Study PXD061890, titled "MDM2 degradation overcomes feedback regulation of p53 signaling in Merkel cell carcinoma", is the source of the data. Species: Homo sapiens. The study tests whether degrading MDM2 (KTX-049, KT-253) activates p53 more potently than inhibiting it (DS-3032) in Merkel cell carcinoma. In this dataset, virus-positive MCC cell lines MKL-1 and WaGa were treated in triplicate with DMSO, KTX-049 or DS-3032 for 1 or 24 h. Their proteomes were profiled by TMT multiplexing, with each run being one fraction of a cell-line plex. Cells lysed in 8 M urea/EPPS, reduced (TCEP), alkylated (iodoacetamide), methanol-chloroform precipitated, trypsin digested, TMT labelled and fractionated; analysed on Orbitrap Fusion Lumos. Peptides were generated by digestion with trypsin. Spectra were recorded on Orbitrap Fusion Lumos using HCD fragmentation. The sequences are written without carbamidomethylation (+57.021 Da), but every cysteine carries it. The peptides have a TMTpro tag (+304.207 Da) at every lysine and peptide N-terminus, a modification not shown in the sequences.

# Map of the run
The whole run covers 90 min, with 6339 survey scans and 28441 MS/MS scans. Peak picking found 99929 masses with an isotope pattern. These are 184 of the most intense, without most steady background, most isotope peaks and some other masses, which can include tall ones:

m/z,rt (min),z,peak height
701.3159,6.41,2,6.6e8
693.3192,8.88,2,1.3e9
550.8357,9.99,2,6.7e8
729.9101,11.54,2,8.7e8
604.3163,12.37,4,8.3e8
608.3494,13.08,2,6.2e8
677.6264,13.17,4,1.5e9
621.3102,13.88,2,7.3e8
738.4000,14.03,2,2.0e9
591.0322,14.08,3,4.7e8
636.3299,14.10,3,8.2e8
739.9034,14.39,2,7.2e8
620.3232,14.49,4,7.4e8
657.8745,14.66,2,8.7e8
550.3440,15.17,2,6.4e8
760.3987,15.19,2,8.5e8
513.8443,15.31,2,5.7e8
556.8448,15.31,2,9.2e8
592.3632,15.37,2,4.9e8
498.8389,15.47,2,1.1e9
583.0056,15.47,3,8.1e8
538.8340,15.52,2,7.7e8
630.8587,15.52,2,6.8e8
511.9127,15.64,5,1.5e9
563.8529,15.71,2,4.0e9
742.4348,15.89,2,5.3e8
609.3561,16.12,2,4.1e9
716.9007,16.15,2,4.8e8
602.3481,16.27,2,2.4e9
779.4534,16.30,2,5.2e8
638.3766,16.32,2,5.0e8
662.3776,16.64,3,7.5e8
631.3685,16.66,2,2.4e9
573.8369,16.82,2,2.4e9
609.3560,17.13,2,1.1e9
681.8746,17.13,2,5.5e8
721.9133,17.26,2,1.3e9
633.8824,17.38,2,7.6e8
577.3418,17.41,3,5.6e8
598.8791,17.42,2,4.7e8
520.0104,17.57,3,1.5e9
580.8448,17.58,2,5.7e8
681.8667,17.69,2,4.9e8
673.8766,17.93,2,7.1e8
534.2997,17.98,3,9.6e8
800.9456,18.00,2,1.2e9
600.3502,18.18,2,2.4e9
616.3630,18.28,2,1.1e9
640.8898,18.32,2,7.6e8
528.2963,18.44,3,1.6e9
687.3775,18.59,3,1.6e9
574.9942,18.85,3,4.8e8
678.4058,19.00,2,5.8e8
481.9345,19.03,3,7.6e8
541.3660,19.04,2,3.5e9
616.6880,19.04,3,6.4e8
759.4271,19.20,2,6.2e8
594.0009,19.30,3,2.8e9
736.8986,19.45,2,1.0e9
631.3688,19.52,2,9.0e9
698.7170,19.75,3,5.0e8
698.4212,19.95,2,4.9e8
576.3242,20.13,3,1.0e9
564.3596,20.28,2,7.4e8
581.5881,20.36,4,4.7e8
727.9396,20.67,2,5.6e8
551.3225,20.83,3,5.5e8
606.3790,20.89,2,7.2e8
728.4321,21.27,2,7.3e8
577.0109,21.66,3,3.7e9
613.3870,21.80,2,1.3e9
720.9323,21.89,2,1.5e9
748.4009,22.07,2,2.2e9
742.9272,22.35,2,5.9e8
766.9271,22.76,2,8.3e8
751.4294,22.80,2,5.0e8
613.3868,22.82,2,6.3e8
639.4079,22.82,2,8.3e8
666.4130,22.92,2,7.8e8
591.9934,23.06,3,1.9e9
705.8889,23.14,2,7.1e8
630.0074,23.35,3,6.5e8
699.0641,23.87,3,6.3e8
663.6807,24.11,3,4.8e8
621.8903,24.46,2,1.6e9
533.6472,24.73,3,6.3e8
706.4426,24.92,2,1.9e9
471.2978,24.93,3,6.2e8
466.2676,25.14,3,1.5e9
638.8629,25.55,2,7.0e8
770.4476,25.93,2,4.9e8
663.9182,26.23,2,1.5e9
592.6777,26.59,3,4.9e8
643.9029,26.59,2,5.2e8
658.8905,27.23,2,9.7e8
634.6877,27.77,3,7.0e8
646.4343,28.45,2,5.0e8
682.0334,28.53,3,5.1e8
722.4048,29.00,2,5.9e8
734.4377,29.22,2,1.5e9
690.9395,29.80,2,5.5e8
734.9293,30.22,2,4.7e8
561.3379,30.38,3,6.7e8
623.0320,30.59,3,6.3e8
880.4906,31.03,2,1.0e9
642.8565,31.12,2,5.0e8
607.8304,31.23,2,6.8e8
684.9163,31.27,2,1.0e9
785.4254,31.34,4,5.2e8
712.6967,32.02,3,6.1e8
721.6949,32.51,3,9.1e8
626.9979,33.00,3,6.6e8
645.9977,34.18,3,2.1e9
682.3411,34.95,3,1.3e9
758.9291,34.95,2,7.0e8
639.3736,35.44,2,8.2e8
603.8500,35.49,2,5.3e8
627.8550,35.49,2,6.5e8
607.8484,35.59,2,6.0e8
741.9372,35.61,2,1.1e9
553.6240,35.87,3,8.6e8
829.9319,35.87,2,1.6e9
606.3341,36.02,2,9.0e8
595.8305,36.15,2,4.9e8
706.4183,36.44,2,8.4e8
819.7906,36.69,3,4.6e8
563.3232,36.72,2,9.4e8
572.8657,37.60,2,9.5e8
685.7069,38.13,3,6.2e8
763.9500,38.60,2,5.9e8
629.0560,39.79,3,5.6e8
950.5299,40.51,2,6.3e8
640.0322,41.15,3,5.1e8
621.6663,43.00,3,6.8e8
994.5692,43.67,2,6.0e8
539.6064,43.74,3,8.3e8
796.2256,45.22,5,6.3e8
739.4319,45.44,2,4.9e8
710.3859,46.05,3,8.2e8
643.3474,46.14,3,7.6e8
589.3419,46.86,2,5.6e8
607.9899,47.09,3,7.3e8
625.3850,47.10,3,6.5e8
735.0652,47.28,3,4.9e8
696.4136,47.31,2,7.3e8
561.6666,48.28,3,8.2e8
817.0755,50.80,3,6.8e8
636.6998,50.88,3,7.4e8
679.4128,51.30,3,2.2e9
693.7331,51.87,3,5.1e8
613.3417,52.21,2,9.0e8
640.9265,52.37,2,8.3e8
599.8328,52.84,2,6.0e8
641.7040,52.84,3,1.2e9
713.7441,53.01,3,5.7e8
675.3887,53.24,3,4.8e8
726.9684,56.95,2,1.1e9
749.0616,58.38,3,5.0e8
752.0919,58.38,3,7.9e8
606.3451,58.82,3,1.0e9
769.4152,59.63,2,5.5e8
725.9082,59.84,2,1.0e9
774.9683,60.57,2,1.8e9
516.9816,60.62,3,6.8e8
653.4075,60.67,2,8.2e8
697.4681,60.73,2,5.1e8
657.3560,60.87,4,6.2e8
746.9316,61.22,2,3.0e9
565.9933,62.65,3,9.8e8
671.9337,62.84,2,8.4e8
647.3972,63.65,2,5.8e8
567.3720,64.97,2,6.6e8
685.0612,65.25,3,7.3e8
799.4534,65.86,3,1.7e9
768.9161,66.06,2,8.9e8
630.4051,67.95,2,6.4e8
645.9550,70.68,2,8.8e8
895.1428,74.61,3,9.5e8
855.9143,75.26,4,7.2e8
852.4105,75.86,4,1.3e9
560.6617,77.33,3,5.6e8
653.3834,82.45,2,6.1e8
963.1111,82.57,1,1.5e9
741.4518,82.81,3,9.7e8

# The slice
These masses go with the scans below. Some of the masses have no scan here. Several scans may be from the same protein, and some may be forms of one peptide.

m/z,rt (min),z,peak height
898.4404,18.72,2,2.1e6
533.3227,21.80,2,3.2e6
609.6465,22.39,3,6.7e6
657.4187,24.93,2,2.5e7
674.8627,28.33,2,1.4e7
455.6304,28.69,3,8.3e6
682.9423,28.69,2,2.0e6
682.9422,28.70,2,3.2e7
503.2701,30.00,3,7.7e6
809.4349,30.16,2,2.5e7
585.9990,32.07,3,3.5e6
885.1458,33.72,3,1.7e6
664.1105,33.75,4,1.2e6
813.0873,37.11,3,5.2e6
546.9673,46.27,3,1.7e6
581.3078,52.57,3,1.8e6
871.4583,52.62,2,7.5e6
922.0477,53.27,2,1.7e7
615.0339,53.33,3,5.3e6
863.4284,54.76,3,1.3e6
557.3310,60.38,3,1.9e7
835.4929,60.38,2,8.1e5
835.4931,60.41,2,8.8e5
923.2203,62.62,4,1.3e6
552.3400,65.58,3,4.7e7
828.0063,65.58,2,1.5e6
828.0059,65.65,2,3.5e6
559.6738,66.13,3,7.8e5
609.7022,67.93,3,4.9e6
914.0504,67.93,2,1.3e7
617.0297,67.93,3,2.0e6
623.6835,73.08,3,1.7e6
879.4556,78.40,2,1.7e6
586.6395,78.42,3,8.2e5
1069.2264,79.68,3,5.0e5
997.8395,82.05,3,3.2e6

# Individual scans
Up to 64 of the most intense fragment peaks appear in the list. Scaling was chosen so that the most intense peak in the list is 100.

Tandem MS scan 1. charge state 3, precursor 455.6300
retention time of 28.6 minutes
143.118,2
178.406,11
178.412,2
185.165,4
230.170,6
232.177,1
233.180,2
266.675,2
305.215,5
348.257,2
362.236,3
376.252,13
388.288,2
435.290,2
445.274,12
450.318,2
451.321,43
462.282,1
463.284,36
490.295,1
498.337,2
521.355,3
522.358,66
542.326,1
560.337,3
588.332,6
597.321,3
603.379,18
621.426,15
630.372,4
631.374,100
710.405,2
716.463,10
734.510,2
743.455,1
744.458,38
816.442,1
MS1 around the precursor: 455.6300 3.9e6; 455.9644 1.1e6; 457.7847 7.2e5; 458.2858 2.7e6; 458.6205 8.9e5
Interpreted peaks:
* 631.374 = b4
* 522.358 = y2
* 451.321 = y1
* 744.458 = b5
* 463.284 = b2
* 603.379 = a4
* 621.426 = y3
* 376.252 = b1
* 445.274 = b2-18
* 716.463 = a5
* 305.215 = tag ion
* 560.337 = b3
* 348.257 = a1
* 734.510 = y4
* 435.290 = a2
* 542.326 = b3-18
Leading candidate: ASPALVAK
Est. probability: 99%
Source protein: Signal transducing adapter molecule 1 (STAM, Q92783)

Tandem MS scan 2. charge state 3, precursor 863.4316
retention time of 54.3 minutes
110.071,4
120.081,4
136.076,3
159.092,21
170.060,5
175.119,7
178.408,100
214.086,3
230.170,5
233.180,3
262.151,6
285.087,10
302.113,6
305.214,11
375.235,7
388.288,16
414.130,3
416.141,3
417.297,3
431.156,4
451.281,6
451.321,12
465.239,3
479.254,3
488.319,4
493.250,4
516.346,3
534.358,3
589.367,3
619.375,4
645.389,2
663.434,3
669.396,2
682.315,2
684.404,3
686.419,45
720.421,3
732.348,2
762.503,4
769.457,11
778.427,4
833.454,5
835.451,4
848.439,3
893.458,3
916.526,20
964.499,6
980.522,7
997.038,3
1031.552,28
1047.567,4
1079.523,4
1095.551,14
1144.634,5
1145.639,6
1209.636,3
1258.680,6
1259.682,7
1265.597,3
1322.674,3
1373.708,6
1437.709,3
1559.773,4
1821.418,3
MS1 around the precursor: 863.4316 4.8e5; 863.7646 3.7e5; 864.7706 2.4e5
Interpreted peaks: none made
Leading candidate: no peptide assigned

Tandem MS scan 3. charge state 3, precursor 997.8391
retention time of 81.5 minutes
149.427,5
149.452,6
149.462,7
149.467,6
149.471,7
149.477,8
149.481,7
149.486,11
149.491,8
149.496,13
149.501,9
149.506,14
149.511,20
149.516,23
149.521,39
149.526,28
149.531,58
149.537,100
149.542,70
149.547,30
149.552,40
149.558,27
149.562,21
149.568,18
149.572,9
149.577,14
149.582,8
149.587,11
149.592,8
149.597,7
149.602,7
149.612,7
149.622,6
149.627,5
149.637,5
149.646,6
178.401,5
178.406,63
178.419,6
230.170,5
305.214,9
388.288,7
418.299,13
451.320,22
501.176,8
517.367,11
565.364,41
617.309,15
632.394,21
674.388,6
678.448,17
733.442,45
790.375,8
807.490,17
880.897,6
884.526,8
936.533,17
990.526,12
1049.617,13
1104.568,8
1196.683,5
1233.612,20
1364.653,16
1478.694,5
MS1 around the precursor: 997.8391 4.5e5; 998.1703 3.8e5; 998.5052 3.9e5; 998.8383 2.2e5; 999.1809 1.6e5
Interpreted peaks:
* 733.442 = b4
* 565.364 = y2
* 451.320 = y1
* 632.394 = b3
* 1233.612 = b8
* 936.533 = y5
* 678.448 = y3
* 807.490 = y4
* 1364.653 = b9
* 418.299 = b1
* 1049.617 = y6
* 990.526 = b6
* 517.367 = b2
* 305.214 = tag ion
* 1104.568 = b7
* 501.176 = int PCNE
* 1478.694 = b10
* 1196.683 = y7
Leading candidate: IVDTPCNEMNTDTFLEEINK
Est. probability: 99%
Source protein: Probable aminopeptidase NPEPL1 (NPEPL1, Q8NDH3)

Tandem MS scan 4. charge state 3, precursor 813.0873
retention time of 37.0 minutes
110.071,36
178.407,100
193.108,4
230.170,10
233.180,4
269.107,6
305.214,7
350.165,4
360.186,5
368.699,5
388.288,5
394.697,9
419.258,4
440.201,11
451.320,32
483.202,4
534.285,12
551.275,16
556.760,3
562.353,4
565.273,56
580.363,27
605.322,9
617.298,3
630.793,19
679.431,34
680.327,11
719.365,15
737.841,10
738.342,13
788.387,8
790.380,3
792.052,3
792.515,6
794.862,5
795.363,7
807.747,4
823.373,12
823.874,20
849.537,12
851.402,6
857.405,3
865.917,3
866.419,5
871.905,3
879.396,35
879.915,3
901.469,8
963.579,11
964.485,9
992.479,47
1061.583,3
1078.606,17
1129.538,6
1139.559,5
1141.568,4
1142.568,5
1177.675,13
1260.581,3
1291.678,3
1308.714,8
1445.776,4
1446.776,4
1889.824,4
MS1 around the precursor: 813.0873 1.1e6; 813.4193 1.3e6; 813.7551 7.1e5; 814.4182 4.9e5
Interpreted peaks:
* 565.273 = b7^2+
* 992.479 = b6
* 110.071 = immonium H
* 879.396 = b5
* 679.431 = y3
* 451.320 = y1
* 580.363 = y2
* 823.874 = b12^2+ isotope
* 630.793 = b8^2+
* 1078.606 = y7
* 719.365 = b4
* 738.342 = b10^2+ isotope
* 1177.675 = y8
* 823.373 = b12^2+
* 849.537 = y5
* 534.285 = b2
* 963.579 = y6
* 680.327 = b9^2+
* 737.841 = b10^2+
* 605.322 = b3
* 964.485 = a6
* 1308.714 = y9
* 305.214 = tag ion
* 795.363 = b11^2+ isotope
* 269.107 = int HM
* 1129.538 = b7
* 851.402 = a5
* 792.515 = y4
* 794.862 = b11^2+
* 1446.776 = y10 isotope
* 483.202 = int HMVD
* 419.258 = b1
* 562.353 = y2-18
* 1445.776 = y10
* 1061.583 = y7-17
* 879.915 = b13^2+
* 1260.581 = b8
* 1291.678 = y9-17
* 556.760 = b7-17^2+
Leading candidate: NDANCIHMVDNGIVEK
Est. probability: 99%
Source protein: Rap1 GTPase-GDP dissociation stimulator 1 (RAP1GDS1, P52306)

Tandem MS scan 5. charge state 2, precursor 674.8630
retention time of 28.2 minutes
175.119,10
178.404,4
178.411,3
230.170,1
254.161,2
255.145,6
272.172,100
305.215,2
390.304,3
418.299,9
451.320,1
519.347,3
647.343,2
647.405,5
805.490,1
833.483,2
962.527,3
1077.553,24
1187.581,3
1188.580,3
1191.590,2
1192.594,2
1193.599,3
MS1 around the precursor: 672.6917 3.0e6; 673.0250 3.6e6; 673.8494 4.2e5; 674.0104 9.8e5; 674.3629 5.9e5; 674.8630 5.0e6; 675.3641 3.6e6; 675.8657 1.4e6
Interpreted peaks:
* 272.172 = y2
* 1077.553 = b6
* 175.119 = y1
* 418.299 = b1
* 255.145 = y2-17
* 647.405 = b3
* 519.347 = b2
* 390.304 = a1
* 962.527 = b5
* 305.215 = tag ion
* 254.161 = y2-18
* 833.483 = b4
* 805.490 = a4
Leading candidate: ITQWEDPR
Est. probability: 99%
Source protein: E3 ubiquitin-protein ligase Itchy homolog (ITCH, Q96J02) (or a close relative)

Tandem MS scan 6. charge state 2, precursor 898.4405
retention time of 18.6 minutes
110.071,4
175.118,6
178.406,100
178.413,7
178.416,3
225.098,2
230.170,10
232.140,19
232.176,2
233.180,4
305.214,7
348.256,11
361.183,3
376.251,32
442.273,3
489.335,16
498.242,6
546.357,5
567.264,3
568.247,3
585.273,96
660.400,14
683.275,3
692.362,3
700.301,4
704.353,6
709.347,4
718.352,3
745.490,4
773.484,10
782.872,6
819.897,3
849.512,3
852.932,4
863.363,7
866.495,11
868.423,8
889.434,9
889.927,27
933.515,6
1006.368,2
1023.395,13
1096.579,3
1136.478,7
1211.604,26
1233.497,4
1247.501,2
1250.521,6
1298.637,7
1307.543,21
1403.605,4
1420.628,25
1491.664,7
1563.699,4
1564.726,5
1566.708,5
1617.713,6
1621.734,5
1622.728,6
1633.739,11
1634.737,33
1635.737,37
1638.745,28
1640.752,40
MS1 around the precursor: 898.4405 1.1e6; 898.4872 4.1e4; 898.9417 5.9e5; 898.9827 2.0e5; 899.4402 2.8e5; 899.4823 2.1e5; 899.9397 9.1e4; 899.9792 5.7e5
Interpreted peaks:
* 585.273 = y5
* 376.251 = b1
* 889.927 = prec-17^2+
* 1211.604 = b8
* 1420.628 = y12
* 1307.543 = y11
* 232.140 = y2
* 489.335 = b2
* 660.400 = b4
* 1023.395 = y8
* 348.256 = a1
* 773.484 = b5
* 889.434 = prec-18^2+
* 1298.637 = b9
* 1136.478 = y9
* 305.214 = tag ion
* 863.363 = y7
* 175.118 = y1
* 1250.521 = y10
* 933.515 = b6
* 498.242 = y4
* 782.872 = b11^2+
* 1564.726 = b11
* 546.357 = b3
* 110.071 = immonium H
* 745.490 = a5
* 700.301 = y6
* 1233.497 = y10-17
* 1403.605 = y12-17
* 709.347 = b10-18^2+
* 568.247 = y5-17
* 361.183 = y3
* 1096.579 = b7
* 567.264 = y5-18
* 718.352 = b10^2+
* 683.275 = y6-17
* 1006.368 = y8-17
* 225.098 = int SH
Leading candidate: ALGNICYDSHEGR
Est. probability: 99%
Source protein: Rap1 GTPase-GDP dissociation stimulator 1 (RAP1GDS1, P52306)

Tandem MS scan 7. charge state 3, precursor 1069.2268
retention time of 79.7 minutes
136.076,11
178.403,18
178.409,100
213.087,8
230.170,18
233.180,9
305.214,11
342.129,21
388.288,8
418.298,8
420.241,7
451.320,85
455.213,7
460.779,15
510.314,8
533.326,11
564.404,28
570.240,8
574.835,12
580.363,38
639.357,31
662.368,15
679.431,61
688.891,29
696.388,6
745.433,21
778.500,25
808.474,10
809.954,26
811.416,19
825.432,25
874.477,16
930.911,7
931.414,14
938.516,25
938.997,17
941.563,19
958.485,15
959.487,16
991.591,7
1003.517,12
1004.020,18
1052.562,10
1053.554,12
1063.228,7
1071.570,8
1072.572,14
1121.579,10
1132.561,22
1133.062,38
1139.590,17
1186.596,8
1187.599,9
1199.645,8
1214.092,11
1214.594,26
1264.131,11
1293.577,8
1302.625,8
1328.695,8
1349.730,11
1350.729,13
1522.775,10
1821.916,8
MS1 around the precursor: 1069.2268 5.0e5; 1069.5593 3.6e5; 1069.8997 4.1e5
Interpreted peaks: none made
Leading candidate: unidentified

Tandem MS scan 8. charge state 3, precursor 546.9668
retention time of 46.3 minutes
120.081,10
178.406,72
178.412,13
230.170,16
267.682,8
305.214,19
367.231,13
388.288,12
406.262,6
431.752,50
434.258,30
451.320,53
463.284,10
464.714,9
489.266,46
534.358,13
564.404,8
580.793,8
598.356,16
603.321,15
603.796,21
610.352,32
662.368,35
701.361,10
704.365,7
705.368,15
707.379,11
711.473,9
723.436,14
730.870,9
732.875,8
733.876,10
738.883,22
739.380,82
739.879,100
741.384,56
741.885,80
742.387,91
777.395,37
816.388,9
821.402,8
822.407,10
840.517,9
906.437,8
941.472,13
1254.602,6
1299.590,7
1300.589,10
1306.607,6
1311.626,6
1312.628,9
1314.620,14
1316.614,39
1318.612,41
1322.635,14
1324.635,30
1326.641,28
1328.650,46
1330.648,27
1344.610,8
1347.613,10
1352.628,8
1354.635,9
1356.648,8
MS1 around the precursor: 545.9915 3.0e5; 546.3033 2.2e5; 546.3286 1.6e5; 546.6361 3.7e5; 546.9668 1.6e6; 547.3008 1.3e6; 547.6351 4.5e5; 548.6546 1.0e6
Interpreted peaks: none made
Leading candidate: no reliable match

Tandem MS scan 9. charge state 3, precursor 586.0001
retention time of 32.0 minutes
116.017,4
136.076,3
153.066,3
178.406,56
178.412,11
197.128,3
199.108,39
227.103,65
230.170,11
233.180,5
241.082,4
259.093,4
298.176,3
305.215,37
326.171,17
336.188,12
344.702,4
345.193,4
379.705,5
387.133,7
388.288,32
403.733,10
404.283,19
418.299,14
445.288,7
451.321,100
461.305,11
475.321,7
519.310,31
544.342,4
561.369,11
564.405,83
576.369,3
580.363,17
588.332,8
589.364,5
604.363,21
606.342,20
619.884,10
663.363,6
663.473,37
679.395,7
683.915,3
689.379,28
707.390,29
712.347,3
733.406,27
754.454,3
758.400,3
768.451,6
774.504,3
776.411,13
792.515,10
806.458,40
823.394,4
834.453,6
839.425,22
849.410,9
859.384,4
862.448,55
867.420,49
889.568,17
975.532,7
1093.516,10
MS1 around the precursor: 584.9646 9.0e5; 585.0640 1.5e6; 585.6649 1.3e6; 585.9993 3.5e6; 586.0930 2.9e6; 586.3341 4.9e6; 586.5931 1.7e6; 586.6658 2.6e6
Interpreted peaks:
* 451.321 = y1
* 564.405 = y2
* 227.103 = int PE
* 867.420 = b5
* 199.108 = int PE-28
* 663.473 = y3
* 305.215 = tag ion
* 519.310 = b2
* 707.390 = b4
* 689.379 = b4-18
* 839.425 = a5
* 606.342 = b3
* 404.283 = b1
* 889.568 = y5
* 326.171 = int PEV
* 792.515 = y4
* 1093.516 = b7
* 849.410 = b5-18
* 588.332 = b3-18
* 679.395 = a4
* 387.133 = int CPE
* 445.288 = y5^2+
* 774.504 = y4-18
Leading candidate: VDSTCPEVIK
Est. probability: 99%
Source protein: Zinc finger Y-chromosomal protein (ZFY, P08048)

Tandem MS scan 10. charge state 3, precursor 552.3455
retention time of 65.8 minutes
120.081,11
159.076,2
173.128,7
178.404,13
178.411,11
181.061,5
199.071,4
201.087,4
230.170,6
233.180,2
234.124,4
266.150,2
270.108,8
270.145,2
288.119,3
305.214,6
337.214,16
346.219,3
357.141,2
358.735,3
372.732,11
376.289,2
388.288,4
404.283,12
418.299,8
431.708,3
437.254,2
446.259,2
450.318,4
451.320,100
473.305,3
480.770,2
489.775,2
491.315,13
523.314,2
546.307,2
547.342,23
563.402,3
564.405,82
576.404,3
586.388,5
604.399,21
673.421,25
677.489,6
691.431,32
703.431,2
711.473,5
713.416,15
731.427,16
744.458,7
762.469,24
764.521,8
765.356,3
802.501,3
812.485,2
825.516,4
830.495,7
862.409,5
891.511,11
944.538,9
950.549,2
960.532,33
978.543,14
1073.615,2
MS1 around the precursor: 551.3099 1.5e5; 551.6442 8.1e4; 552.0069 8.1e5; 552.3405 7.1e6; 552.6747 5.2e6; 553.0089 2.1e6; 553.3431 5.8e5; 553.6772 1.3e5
Interpreted peaks:
* 451.320 = y1
* 564.405 = y2
* 960.532 = b7-18
* 691.431 = b4
* 673.421 = b4-18
* 762.469 = b5
* 604.399 = b3
* 978.543 = b7
* 491.315 = b2
* 404.283 = b1
* 891.511 = b6
* 270.108 = int SAE-18
* 764.521 = y4
* 744.458 = b5-18
* 677.489 = y3
* 305.214 = tag ion
* 586.388 = b3-18
* 201.087 = int AE
* 288.119 = int SAE
* 473.305 = b2-18
* 576.404 = a3
* 159.076 = int SA
* 950.549 = a7
* 1073.615 = b8-18
* 376.289 = a1
Leading candidate: VSLSAESLLK
Est. probability: 99%
Source protein: ETS-related transcription factor Elf-2 (ELF2, Q15723)
Likely interfering peptide: IEPSVNFLK (3+), giving b2 547.342, y3 711.473, b4 731.427, y4 825.516, b5 830.495, b6 944.538

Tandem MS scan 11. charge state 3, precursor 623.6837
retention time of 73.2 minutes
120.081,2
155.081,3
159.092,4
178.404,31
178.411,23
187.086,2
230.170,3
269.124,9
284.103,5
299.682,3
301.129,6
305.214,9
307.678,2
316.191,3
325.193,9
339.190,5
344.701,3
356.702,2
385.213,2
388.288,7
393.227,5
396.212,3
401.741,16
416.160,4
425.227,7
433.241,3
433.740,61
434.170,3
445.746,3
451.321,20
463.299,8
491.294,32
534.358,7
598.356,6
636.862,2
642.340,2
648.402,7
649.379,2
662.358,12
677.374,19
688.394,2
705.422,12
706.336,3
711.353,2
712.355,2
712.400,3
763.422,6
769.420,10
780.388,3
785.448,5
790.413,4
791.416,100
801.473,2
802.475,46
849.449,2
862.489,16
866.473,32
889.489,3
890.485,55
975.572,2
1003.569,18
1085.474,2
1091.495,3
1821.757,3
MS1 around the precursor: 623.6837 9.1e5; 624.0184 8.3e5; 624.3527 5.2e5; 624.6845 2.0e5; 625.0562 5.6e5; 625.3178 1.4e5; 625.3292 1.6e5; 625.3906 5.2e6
Interpreted peaks:
* 791.416 = b3
* 433.740 = y5^2+
* 890.485 = b4
* 802.475 = y5-64
* 866.473 = y5
* 491.294 = b1
* 451.321 = y1
* 677.374 = b2
* 1003.569 = b5
* 401.741 = y5-64^2+
* 862.489 = a4
* 705.422 = y4-64
* 769.420 = y4
* 305.214 = tag ion
* 269.124 = int PGN
* 463.299 = a1
* 648.402 = y3-64
* 534.358 = y2-64
* 425.227 = y5-17^2+
* 598.356 = y2
* 301.129 = int WN
* 763.422 = a3
* 416.160 = int PGNM[Oxidation]
* 159.092 = immonium W
* 155.081 = int PG
* 712.400 = y3
* 299.682 = y2^2+
* 649.379 = a2
* 849.449 = y5-17
* 975.572 = a5
* 356.702 = y3^2+
* 385.213 = y4^2+
Leading candidate: WWNVLPGNM[Oxidation]K
Est. probability: 99%
Source protein: Endosome/lysosome-associated apoptosis and autophagy regulator family member 2 (ELAPOR2, A8MWY0)

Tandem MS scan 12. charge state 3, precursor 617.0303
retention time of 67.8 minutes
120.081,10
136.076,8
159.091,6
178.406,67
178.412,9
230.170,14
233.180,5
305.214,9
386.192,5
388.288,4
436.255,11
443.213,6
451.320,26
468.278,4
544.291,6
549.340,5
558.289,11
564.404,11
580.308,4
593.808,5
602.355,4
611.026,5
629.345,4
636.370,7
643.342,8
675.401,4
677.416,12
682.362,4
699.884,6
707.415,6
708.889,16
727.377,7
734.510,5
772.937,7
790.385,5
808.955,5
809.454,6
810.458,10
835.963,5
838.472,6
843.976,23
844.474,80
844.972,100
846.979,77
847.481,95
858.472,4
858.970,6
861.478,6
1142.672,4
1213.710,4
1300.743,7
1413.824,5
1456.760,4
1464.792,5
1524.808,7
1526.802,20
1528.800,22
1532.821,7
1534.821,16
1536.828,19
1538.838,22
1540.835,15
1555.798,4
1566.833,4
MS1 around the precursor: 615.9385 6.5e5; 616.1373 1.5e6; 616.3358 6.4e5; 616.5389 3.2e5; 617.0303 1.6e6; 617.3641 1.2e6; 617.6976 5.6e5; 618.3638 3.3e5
Interpreted peaks:
* 451.320 = y1
* 564.404 = y2
* 436.255 = b1
* 305.214 = tag ion
* 1300.743 = y10
* 636.370 = b3
* 707.415 = b4
* 549.340 = b2
* 734.510 = y4
* 611.026 = prec-18^3+
* 1413.824 = y11
* 1142.672 = y8
* 1213.710 = y9
Leading candidate: MLSAGVTEAVLK and a sodium ion in place of a proton (+21.982 Da), position not fixed by the fragments
Est. probability: 40%
Runners-up: something else, probability 60%
Source protein: Rap1 GTPase-GDP dissociation stimulator 1 (RAP1GDS1, P52306), if the peptide is right

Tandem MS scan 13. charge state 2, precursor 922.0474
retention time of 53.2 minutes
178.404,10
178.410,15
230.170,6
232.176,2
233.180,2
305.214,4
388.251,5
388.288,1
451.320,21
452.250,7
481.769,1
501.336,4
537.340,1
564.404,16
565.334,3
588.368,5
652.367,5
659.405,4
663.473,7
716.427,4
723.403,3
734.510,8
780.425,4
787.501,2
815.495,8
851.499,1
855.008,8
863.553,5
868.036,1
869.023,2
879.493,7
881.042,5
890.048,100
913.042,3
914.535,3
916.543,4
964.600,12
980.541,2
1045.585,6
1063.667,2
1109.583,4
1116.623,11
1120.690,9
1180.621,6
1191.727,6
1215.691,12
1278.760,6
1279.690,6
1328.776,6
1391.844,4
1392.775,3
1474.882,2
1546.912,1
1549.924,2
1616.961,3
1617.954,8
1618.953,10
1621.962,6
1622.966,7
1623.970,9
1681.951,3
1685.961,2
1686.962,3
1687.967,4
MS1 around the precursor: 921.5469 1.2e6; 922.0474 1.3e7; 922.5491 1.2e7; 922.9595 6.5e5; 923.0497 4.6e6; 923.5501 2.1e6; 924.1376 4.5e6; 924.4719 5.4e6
Interpreted peaks:
* 890.048 = prec-64^2+
* 451.320 = y1
* 564.404 = y2
* 1215.691 = b10-64
* 964.600 = y6
* 1116.623 = b9-64
* 1120.690 = y8
* 815.495 = b6-64
* 734.510 = y4
* 663.473 = y3
* 452.250 = b1
* 879.493 = b6
* 1180.621 = b9
* 1278.760 = y10
* 1045.585 = b8-64
* 1279.690 = b10
* 1328.776 = b11-64
* 1191.727 = y9
* 588.368 = b3-64
* 863.553 = y5
* 652.367 = b3
* 659.405 = b4-64
* 1391.844 = y11
* 1109.583 = b8
* 305.214 = tag ion
* 916.543 = b7-64
* 716.427 = b5-64
* 501.336 = b2-64
* 780.425 = b5
* 1392.775 = b11
* 723.403 = b4
* 565.334 = b2
* 913.042 = prec-18^2+
* 980.541 = b7
* 1063.667 = y7
* 537.340 = a2
* 851.499 = a6
Leading candidate: M[Oxidation]LSAGVTEAVLK
Est. probability: 99%
Source protein: Rap1 GTPase-GDP dissociation stimulator 1 (RAP1GDS1, P52306)

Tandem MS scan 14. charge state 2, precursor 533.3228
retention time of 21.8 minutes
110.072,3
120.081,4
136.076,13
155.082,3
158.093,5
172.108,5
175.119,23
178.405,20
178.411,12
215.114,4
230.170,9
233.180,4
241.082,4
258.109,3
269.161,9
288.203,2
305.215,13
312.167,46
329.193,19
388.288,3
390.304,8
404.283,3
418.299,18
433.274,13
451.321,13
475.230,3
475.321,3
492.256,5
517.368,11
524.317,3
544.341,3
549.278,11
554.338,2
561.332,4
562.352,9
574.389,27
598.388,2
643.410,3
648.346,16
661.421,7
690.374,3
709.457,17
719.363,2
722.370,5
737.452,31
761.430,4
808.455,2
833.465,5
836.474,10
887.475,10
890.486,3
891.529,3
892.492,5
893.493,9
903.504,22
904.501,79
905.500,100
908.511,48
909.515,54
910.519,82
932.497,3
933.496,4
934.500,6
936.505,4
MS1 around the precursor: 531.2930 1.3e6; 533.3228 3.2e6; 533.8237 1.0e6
Interpreted peaks:
* 312.167 = y3-17
* 737.452 = b4
* 574.389 = b3
* 175.119 = y1
* 329.193 = y3
* 418.299 = b1
* 709.457 = a4
* 648.346 = y6
* 305.215 = tag ion
* 136.076 = immonium Y
* 517.368 = b2
* 549.278 = y5
* 390.304 = a1
* 158.093 = y1-17
* 492.256 = y4
* 215.114 = y2-17
* 891.529 = b6
* 475.230 = y4-17
* 524.317 = prec-18^2+
Leading candidate: LVGYPGR
Est. probability: 99%
Source protein: Exostosin-2 (EXT2, Q93063)

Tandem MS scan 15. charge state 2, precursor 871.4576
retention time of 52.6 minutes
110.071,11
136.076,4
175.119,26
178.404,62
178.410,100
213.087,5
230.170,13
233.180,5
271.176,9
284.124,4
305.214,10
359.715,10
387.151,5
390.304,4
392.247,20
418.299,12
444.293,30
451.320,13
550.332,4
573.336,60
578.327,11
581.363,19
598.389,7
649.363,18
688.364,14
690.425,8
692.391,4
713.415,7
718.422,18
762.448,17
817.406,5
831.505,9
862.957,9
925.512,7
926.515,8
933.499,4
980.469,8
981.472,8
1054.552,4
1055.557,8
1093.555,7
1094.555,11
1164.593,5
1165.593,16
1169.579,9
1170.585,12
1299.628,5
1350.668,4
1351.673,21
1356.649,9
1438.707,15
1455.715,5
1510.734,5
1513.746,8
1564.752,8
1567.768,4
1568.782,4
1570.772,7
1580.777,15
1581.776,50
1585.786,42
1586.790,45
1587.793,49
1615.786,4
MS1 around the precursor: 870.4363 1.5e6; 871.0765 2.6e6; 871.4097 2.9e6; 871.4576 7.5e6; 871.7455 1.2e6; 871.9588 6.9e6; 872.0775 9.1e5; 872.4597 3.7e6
Interpreted peaks:
* 573.336 = y5
* 444.293 = y4
* 175.119 = y1
* 392.247 = b1
* 649.363 = b3
* 762.448 = b4
* 688.364 = y6
* 1170.585 = b7 isotope
* 578.327 = b2
* 305.214 = tag ion
* 1169.579 = b7
* 271.176 = y2-17
* 981.472 = y8 isotope
* 926.515 = b5 isotope
* 980.469 = y8
* 925.512 = b5
* 1093.555 = y9
* 1164.593 = y10
* 817.406 = y7
* 550.332 = a2
* 1350.668 = y11
* 136.076 = immonium Y
* 1054.552 = b6
Leading candidate: SWALYEDEGVIR
Est. probability: 99%
Source protein: NCK-interacting protein with SH3 domain (NCKIPSD, Q9NZQ3)

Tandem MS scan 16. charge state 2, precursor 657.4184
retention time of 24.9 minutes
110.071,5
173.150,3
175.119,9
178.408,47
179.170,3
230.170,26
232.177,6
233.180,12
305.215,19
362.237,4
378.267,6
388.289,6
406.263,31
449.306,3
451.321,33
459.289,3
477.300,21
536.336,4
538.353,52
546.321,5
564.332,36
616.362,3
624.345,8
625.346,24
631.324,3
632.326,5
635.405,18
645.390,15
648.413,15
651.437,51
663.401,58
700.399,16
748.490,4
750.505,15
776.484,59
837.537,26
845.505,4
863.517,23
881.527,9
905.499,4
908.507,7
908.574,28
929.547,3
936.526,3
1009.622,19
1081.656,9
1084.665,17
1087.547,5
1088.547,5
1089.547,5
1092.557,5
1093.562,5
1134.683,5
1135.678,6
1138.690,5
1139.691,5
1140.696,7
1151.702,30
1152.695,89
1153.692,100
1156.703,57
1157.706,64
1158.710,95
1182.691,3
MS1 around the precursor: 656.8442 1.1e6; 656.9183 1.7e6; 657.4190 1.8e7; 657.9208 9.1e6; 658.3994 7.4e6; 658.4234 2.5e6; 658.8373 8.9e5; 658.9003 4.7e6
Interpreted peaks:
* 776.484 = b5
* 663.401 = b4
* 538.353 = y2
* 651.437 = y3
* 564.332 = b3
* 451.321 = y1
* 406.263 = b1
* 908.574 = y6
* 837.537 = y5
* 863.517 = b6
* 477.300 = b2
* 305.215 = tag ion
* 635.405 = a4
* 645.390 = b4-18
* 648.413 = prec-18^2+
* 750.505 = y4
* 378.267 = a1
* 546.321 = b3-18
* 845.505 = b6-18
* 748.490 = a5
* 536.336 = a3
* 449.306 = a2
* 459.289 = b2-18
Leading candidate: TASVLSK
Est. probability: 99%
Source protein: Ribosomal L1 domain-containing protein 1 (RSL1D1, O76021)

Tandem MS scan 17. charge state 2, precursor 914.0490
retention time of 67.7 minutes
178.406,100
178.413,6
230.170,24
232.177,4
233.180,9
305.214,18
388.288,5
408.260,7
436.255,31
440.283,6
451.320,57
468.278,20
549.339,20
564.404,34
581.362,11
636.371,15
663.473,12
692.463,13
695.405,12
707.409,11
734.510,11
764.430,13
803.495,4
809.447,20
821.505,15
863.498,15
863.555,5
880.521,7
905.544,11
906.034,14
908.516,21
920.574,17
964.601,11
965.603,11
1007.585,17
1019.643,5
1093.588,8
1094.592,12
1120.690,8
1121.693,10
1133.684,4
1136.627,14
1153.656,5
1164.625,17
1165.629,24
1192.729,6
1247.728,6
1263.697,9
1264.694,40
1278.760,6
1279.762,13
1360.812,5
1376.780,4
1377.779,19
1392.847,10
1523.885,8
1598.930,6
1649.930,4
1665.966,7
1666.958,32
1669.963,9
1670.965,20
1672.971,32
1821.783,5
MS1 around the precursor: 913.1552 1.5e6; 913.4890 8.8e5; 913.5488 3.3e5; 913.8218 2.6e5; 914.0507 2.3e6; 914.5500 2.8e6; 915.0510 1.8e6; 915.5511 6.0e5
Relative to scan 13, the neutral mass is about 16.00 Da lighter. Recurring here: that scan's y1, y2, y3, y4, y5, y6, y8 and y10. Moved by the same mass: that scan's b1 to 436.255, b2 to 549.339, b3 to 636.371, b4 to 707.409, b5 to 764.430.
Interpreted peaks:
* 451.320 = y1
* 564.404 = y2
* 436.255 = b1
* 549.339 = b2
* 305.214 = tag ion
* 1164.625 = b9
* 636.371 = b3
* 863.498 = b6
* 1136.627 = a9
* 764.430 = b5
* 663.473 = y3
* 965.603 = y6 isotope
* 734.510 = y4
* 707.409 = b4
* 905.544 = prec-17^2+
* 964.601 = y6
* 1121.693 = y8 isotope
* 1263.697 = b10
* 1120.690 = y8
* 1093.588 = b8
* 408.260 = a1
* 1278.760 = y10
* 863.555 = y5
* 1376.780 = b11
Leading candidate: MLSAGVTEAVLK
Est. probability: 99%
Source protein: Rap1 GTPase-GDP dissociation stimulator 1 (RAP1GDS1, P52306)

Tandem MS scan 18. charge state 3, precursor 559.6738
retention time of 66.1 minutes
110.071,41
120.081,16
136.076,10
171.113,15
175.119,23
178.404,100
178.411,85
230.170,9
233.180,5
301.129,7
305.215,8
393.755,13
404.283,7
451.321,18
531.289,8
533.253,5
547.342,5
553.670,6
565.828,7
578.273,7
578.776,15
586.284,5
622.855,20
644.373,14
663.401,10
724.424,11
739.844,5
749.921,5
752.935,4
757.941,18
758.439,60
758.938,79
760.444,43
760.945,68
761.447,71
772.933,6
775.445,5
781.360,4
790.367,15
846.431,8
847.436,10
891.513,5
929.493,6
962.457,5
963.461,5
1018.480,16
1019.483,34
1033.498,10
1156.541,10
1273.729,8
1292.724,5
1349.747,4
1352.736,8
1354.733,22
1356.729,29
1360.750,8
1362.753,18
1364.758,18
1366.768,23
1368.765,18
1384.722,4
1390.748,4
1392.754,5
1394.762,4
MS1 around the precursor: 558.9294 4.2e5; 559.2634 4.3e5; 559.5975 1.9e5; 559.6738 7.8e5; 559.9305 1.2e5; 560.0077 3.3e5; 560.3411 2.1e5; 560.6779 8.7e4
Interpreted peaks: none made
Leading candidate: no confident match

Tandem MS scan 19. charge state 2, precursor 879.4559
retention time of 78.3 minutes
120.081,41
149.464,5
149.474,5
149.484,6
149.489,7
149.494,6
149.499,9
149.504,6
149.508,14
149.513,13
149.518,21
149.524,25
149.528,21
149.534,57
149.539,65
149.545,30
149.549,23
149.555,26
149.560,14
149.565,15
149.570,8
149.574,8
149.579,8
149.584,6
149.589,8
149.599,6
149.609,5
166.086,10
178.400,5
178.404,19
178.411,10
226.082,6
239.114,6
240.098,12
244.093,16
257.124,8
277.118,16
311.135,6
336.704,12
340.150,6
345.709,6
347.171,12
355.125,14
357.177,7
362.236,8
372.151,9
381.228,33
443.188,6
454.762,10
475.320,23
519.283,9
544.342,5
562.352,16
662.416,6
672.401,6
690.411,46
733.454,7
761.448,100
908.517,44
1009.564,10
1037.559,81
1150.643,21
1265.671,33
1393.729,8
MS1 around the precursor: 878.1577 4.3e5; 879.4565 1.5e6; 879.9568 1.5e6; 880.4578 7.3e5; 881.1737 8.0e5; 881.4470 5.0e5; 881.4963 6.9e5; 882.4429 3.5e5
Interpreted peaks:
* 761.448 = b5
* 1037.559 = b7
* 690.411 = b4
* 908.517 = b6
* 120.081 = immonium F
* 1265.671 = b9
* 475.320 = b2
* 1150.643 = b8
* 562.352 = b3
* 347.171 = y3-18
* 1009.564 = a7
* 166.086 = y1
* 372.151 = int DQQ
* 362.236 = b1
* 1393.729 = b10
* 733.454 = a5
* 357.177 = int LDQ
* 672.401 = b4-18
* 662.416 = a4
* 443.188 = int DQQA
* 544.342 = b3-18
Leading candidate: GLSQAFELDQQAF
Est. probability: 99%
Source protein: Sorting nexin-18 (SNX18, Q96RF0)

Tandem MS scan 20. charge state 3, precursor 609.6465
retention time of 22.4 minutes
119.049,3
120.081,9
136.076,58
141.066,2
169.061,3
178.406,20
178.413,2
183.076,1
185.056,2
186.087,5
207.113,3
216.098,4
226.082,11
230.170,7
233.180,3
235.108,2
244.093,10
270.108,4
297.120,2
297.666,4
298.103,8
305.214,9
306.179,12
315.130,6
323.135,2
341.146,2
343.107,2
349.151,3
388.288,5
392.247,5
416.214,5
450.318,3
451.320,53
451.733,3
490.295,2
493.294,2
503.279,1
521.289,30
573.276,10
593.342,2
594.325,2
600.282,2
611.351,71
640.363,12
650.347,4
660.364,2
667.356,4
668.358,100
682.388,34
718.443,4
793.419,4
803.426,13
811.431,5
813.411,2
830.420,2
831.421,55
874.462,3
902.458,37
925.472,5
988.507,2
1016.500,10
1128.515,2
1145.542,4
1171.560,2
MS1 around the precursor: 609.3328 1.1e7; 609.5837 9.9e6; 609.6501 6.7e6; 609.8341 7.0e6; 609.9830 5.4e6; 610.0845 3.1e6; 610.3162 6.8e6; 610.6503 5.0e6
Interpreted peaks:
* 668.358 = b3
* 611.351 = y2
* 136.076 = immonium Y
* 831.421 = b4
* 451.320 = y1
* 902.458 = b5
* 682.388 = y3
* 521.289 = b2
* 803.426 = a4
* 306.179 = y2^2+
* 640.363 = a3
* 226.082 = int NE-18
* 1016.500 = b6
* 244.093 = int NE
* 305.214 = tag ion
* 120.081 = immonium F
* 315.130 = int ANE
* 811.431 = y4
* 925.472 = y5
* 186.087 = int AN
* 392.247 = b1
* 297.666 = y2-17^2+
* 650.347 = b3-18
* 216.098 = int NE-28
* 1145.542 = b7
* 793.419 = y4-18
* 874.462 = a5
* 349.151 = int YAN
* 207.113 = int YA-28
* 235.108 = int YA
* 493.294 = a2
* 813.411 = b4-18
* 988.507 = a6
* 1128.515 = b7-17
* 297.120 = int ANE-18
* 593.342 = y2-18
* 594.325 = y2-17
* 503.279 = b2-18
Leading candidate: SEFYANEACK
Est. probability: 99%
Source protein: Acyl-coenzyme A thioesterase 1 (ACOT1, Q86TX2) (or a close relative)

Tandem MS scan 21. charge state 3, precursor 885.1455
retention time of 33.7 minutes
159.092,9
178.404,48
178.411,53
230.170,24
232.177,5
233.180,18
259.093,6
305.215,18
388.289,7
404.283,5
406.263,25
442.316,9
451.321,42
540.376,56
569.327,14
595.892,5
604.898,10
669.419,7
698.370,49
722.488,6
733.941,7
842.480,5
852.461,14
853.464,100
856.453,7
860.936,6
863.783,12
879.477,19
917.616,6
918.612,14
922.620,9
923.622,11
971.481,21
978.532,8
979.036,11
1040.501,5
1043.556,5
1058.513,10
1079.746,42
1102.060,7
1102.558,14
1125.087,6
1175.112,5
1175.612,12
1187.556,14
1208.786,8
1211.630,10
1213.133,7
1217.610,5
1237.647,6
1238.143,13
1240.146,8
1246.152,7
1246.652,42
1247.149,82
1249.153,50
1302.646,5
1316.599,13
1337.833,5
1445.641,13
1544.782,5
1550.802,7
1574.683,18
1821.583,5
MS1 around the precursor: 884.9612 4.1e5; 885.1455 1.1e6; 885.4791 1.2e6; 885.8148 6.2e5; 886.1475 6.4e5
Interpreted peaks:
* 540.376 = y4^2+
* 698.370 = b3
* 1079.746 = y4
* 451.321 = y1
* 406.263 = b1
* 971.481 = b5
* 879.477 = prec-17^3+
* 305.215 = tag ion
* 1574.683 = b10
* 1102.558 = b13^2+ isotope
* 569.327 = b2
* 1187.556 = b7
* 1445.641 = b9
* 1316.599 = b8
* 979.036 = y11^2+ isotope
* 604.898 = y5^2+
* 1058.513 = b6
* 159.092 = immonium W
* 442.316 = y2^2+
* 1208.786 = y5
* 978.532 = y11^2+
* 1102.060 = b13^2+
* 669.419 = y6^2+
* 733.941 = y7^2+
* 1337.833 = y6
* 595.892 = y5-18^2+
* 1040.501 = b6-18
Leading candidate: TYEWSSEEEEPVKK
Est. probability: 99%
Source protein: Atlastin-1 (ATL1, Q8WXF7)

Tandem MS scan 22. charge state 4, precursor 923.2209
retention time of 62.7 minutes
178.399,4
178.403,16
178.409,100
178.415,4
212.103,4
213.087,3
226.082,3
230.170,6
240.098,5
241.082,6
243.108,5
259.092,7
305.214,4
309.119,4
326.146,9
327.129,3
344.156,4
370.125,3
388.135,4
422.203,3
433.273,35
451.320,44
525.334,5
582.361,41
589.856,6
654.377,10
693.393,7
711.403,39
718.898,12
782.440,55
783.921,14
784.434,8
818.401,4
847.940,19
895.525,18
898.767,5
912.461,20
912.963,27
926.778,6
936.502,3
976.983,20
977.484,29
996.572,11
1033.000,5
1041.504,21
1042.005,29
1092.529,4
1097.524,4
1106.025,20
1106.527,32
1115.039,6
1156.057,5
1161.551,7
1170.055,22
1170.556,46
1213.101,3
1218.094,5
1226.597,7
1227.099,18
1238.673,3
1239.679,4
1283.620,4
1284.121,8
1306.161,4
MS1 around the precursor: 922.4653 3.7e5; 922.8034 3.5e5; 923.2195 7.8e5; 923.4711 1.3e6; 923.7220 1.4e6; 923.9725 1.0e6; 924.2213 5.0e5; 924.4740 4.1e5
Interpreted peaks:
* 782.440 = y4
* 1170.556 = b14^2+ isotope
* 451.320 = y1
* 582.361 = y2
* 711.403 = y3
* 433.273 = b1
* 1106.527 = b13^2+ isotope
* 1042.005 = b12^2+ isotope
* 977.484 = b11^2+ isotope
* 912.963 = b10^2+ isotope
* 1170.055 = b14^2+
* 1041.504 = b12^2+
* 1106.025 = b13^2+
* 976.983 = b11^2+
* 912.461 = b10^2+
* 847.940 = b9^2+
* 895.525 = y5
* 1227.099 = b15^2+ isotope
* 718.898 = b7^2+
* 996.572 = y6
* 654.377 = b6^2+
* 326.146 = int NQT-18
* 1284.121 = b16^2+ isotope
* 1161.551 = b14-17^2+
* 1226.597 = b15^2+
* 259.092 = int EE
* 693.393 = y3-18
* 589.856 = b5^2+
* 241.082 = int EE-18
* 525.334 = b4^2+
* 1033.000 = b12-17^2+
* 1218.094 = b15-17^2+
* 243.108 = int NQ
* 305.214 = tag ion
* 1283.620 = b16^2+
* 1239.679 = y8 isotope
* 388.135 = int EEE
* 344.156 = int NQT
* 1238.673 = y8
* 370.125 = int EEE-18
Leading candidate: QPSKEEEEEEEEEQLNQTLAEMK
Est. probability: 99%
Source protein: pre-rRNA 2'-O-ribose RNA methyltransferase FTSJ3 (FTSJ3, Q8IY81)

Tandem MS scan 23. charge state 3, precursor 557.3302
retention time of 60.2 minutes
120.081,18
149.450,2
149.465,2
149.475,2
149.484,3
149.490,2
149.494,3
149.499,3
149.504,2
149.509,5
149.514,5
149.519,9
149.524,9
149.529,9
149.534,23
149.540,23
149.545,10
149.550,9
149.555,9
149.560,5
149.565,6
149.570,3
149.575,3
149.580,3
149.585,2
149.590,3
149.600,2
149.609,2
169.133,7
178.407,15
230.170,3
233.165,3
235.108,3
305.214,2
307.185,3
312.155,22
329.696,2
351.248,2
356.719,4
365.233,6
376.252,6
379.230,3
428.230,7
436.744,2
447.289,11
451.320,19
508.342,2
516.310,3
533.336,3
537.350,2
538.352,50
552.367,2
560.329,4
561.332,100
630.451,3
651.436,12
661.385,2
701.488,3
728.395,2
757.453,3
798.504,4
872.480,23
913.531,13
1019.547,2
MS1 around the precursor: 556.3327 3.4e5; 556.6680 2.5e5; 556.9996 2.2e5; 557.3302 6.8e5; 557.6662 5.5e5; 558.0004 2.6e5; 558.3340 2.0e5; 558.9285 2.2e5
Interpreted peaks:
* 561.332 = b3
* 538.352 = y2
* 872.480 = b6
* 312.155 = int PVD
* 451.320 = y1
* 120.081 = immonium F
* 913.531 = y5
* 651.436 = y3
* 447.289 = b2
* 376.252 = b1
* 798.504 = y4
* 533.336 = a3
* 757.453 = b5
* 305.214 = tag ion
* 1019.547 = b7
Leading candidate: AANPVDFLSK
Est. probability: 99%
Source protein: pre-rRNA 2'-O-ribose RNA methyltransferase FTSJ3 (FTSJ3, Q8IY81)

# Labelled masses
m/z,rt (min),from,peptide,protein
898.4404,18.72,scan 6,ALGNICYDSHEGR,RAP1GDS1
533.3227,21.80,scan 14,LVGYPGR,EXT2
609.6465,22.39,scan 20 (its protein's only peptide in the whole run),SEFYANEACK,ACOT1 (or a close relative) (rests on one peptide)
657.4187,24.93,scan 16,TASVLSK,RSL1D1
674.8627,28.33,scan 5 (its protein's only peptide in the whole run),ITQWEDPR,ITCH (or a close relative) (rests on one peptide)
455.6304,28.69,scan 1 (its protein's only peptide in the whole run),ASPALVAK,STAM (rests on one peptide)
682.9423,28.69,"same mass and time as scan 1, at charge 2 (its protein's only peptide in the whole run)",ASPALVAK,STAM (rests on one peptide)
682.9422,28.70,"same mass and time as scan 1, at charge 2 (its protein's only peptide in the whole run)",ASPALVAK,STAM (rests on one peptide)
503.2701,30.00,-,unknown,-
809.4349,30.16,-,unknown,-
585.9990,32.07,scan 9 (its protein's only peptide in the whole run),VDSTCPEVIK,ZFY (rests on one peptide)
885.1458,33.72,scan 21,TYEWSSEEEEPVKK,ATL1
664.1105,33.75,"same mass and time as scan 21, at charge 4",TYEWSSEEEEPVKK,ATL1
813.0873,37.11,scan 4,NDANCIHMVDNGIVEK,RAP1GDS1
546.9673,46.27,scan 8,unknown,-
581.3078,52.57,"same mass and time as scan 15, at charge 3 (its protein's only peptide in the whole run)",SWALYEDEGVIR,NCKIPSD (rests on one peptide)
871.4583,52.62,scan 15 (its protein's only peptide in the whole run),SWALYEDEGVIR,NCKIPSD (rests on one peptide)
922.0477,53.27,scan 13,M[Oxidation]LSAGVTEAVLK,RAP1GDS1
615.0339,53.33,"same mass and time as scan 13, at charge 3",M[Oxidation]LSAGVTEAVLK,RAP1GDS1
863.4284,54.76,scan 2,unknown,-
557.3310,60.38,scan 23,AANPVDFLSK,FTSJ3
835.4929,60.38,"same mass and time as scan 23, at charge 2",AANPVDFLSK,FTSJ3
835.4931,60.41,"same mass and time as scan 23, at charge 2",AANPVDFLSK,FTSJ3
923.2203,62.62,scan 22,QPSKEEEEEEEEEQLNQTLAEMK,FTSJ3
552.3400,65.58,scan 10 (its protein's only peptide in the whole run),VSLSAESLLK,ELF2 (rests on one peptide)
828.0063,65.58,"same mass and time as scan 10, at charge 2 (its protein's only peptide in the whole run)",VSLSAESLLK,ELF2 (rests on one peptide)
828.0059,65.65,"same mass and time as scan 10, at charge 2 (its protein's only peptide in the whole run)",VSLSAESLLK,ELF2 (rests on one peptide)
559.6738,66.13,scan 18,unknown,-
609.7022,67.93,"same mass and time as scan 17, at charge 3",MLSAGVTEAVLK,RAP1GDS1
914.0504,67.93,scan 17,MLSAGVTEAVLK,RAP1GDS1
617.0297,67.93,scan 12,MLSAGVTEAVLK + a sodium ion in place of a proton (+21.982 Da) (site open) (only a guess),"RAP1GDS1, if the peptide is right"
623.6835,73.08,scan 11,WWNVLPGNM[Oxidation]K,ELAPOR2
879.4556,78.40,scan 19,GLSQAFELDQQAF,SNX18
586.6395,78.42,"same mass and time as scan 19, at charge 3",GLSQAFELDQQAF,SNX18
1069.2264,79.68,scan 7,unknown,-
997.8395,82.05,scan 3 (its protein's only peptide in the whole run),IVDTPCNEMNTDTFLEEINK,NPEPL1 (rests on one peptide)

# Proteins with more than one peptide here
- Scans 4, 6, 13 and 17: 3 peptides of Rap1 GTPase-GDP dissociation stimulator 1 (RAP1GDS1, P52306). These scans cover residues 112-124, 346-361 and 398-409 of its 607 residues. Scan 12 may belong here too.
- Scans 22 and 23: 2 peptides of pre-rRNA 2'-O-ribose RNA methyltransferase FTSJ3 (FTSJ3, Q8IY81). These scans cover residues 260-269 and 354-376 of its 847 residues.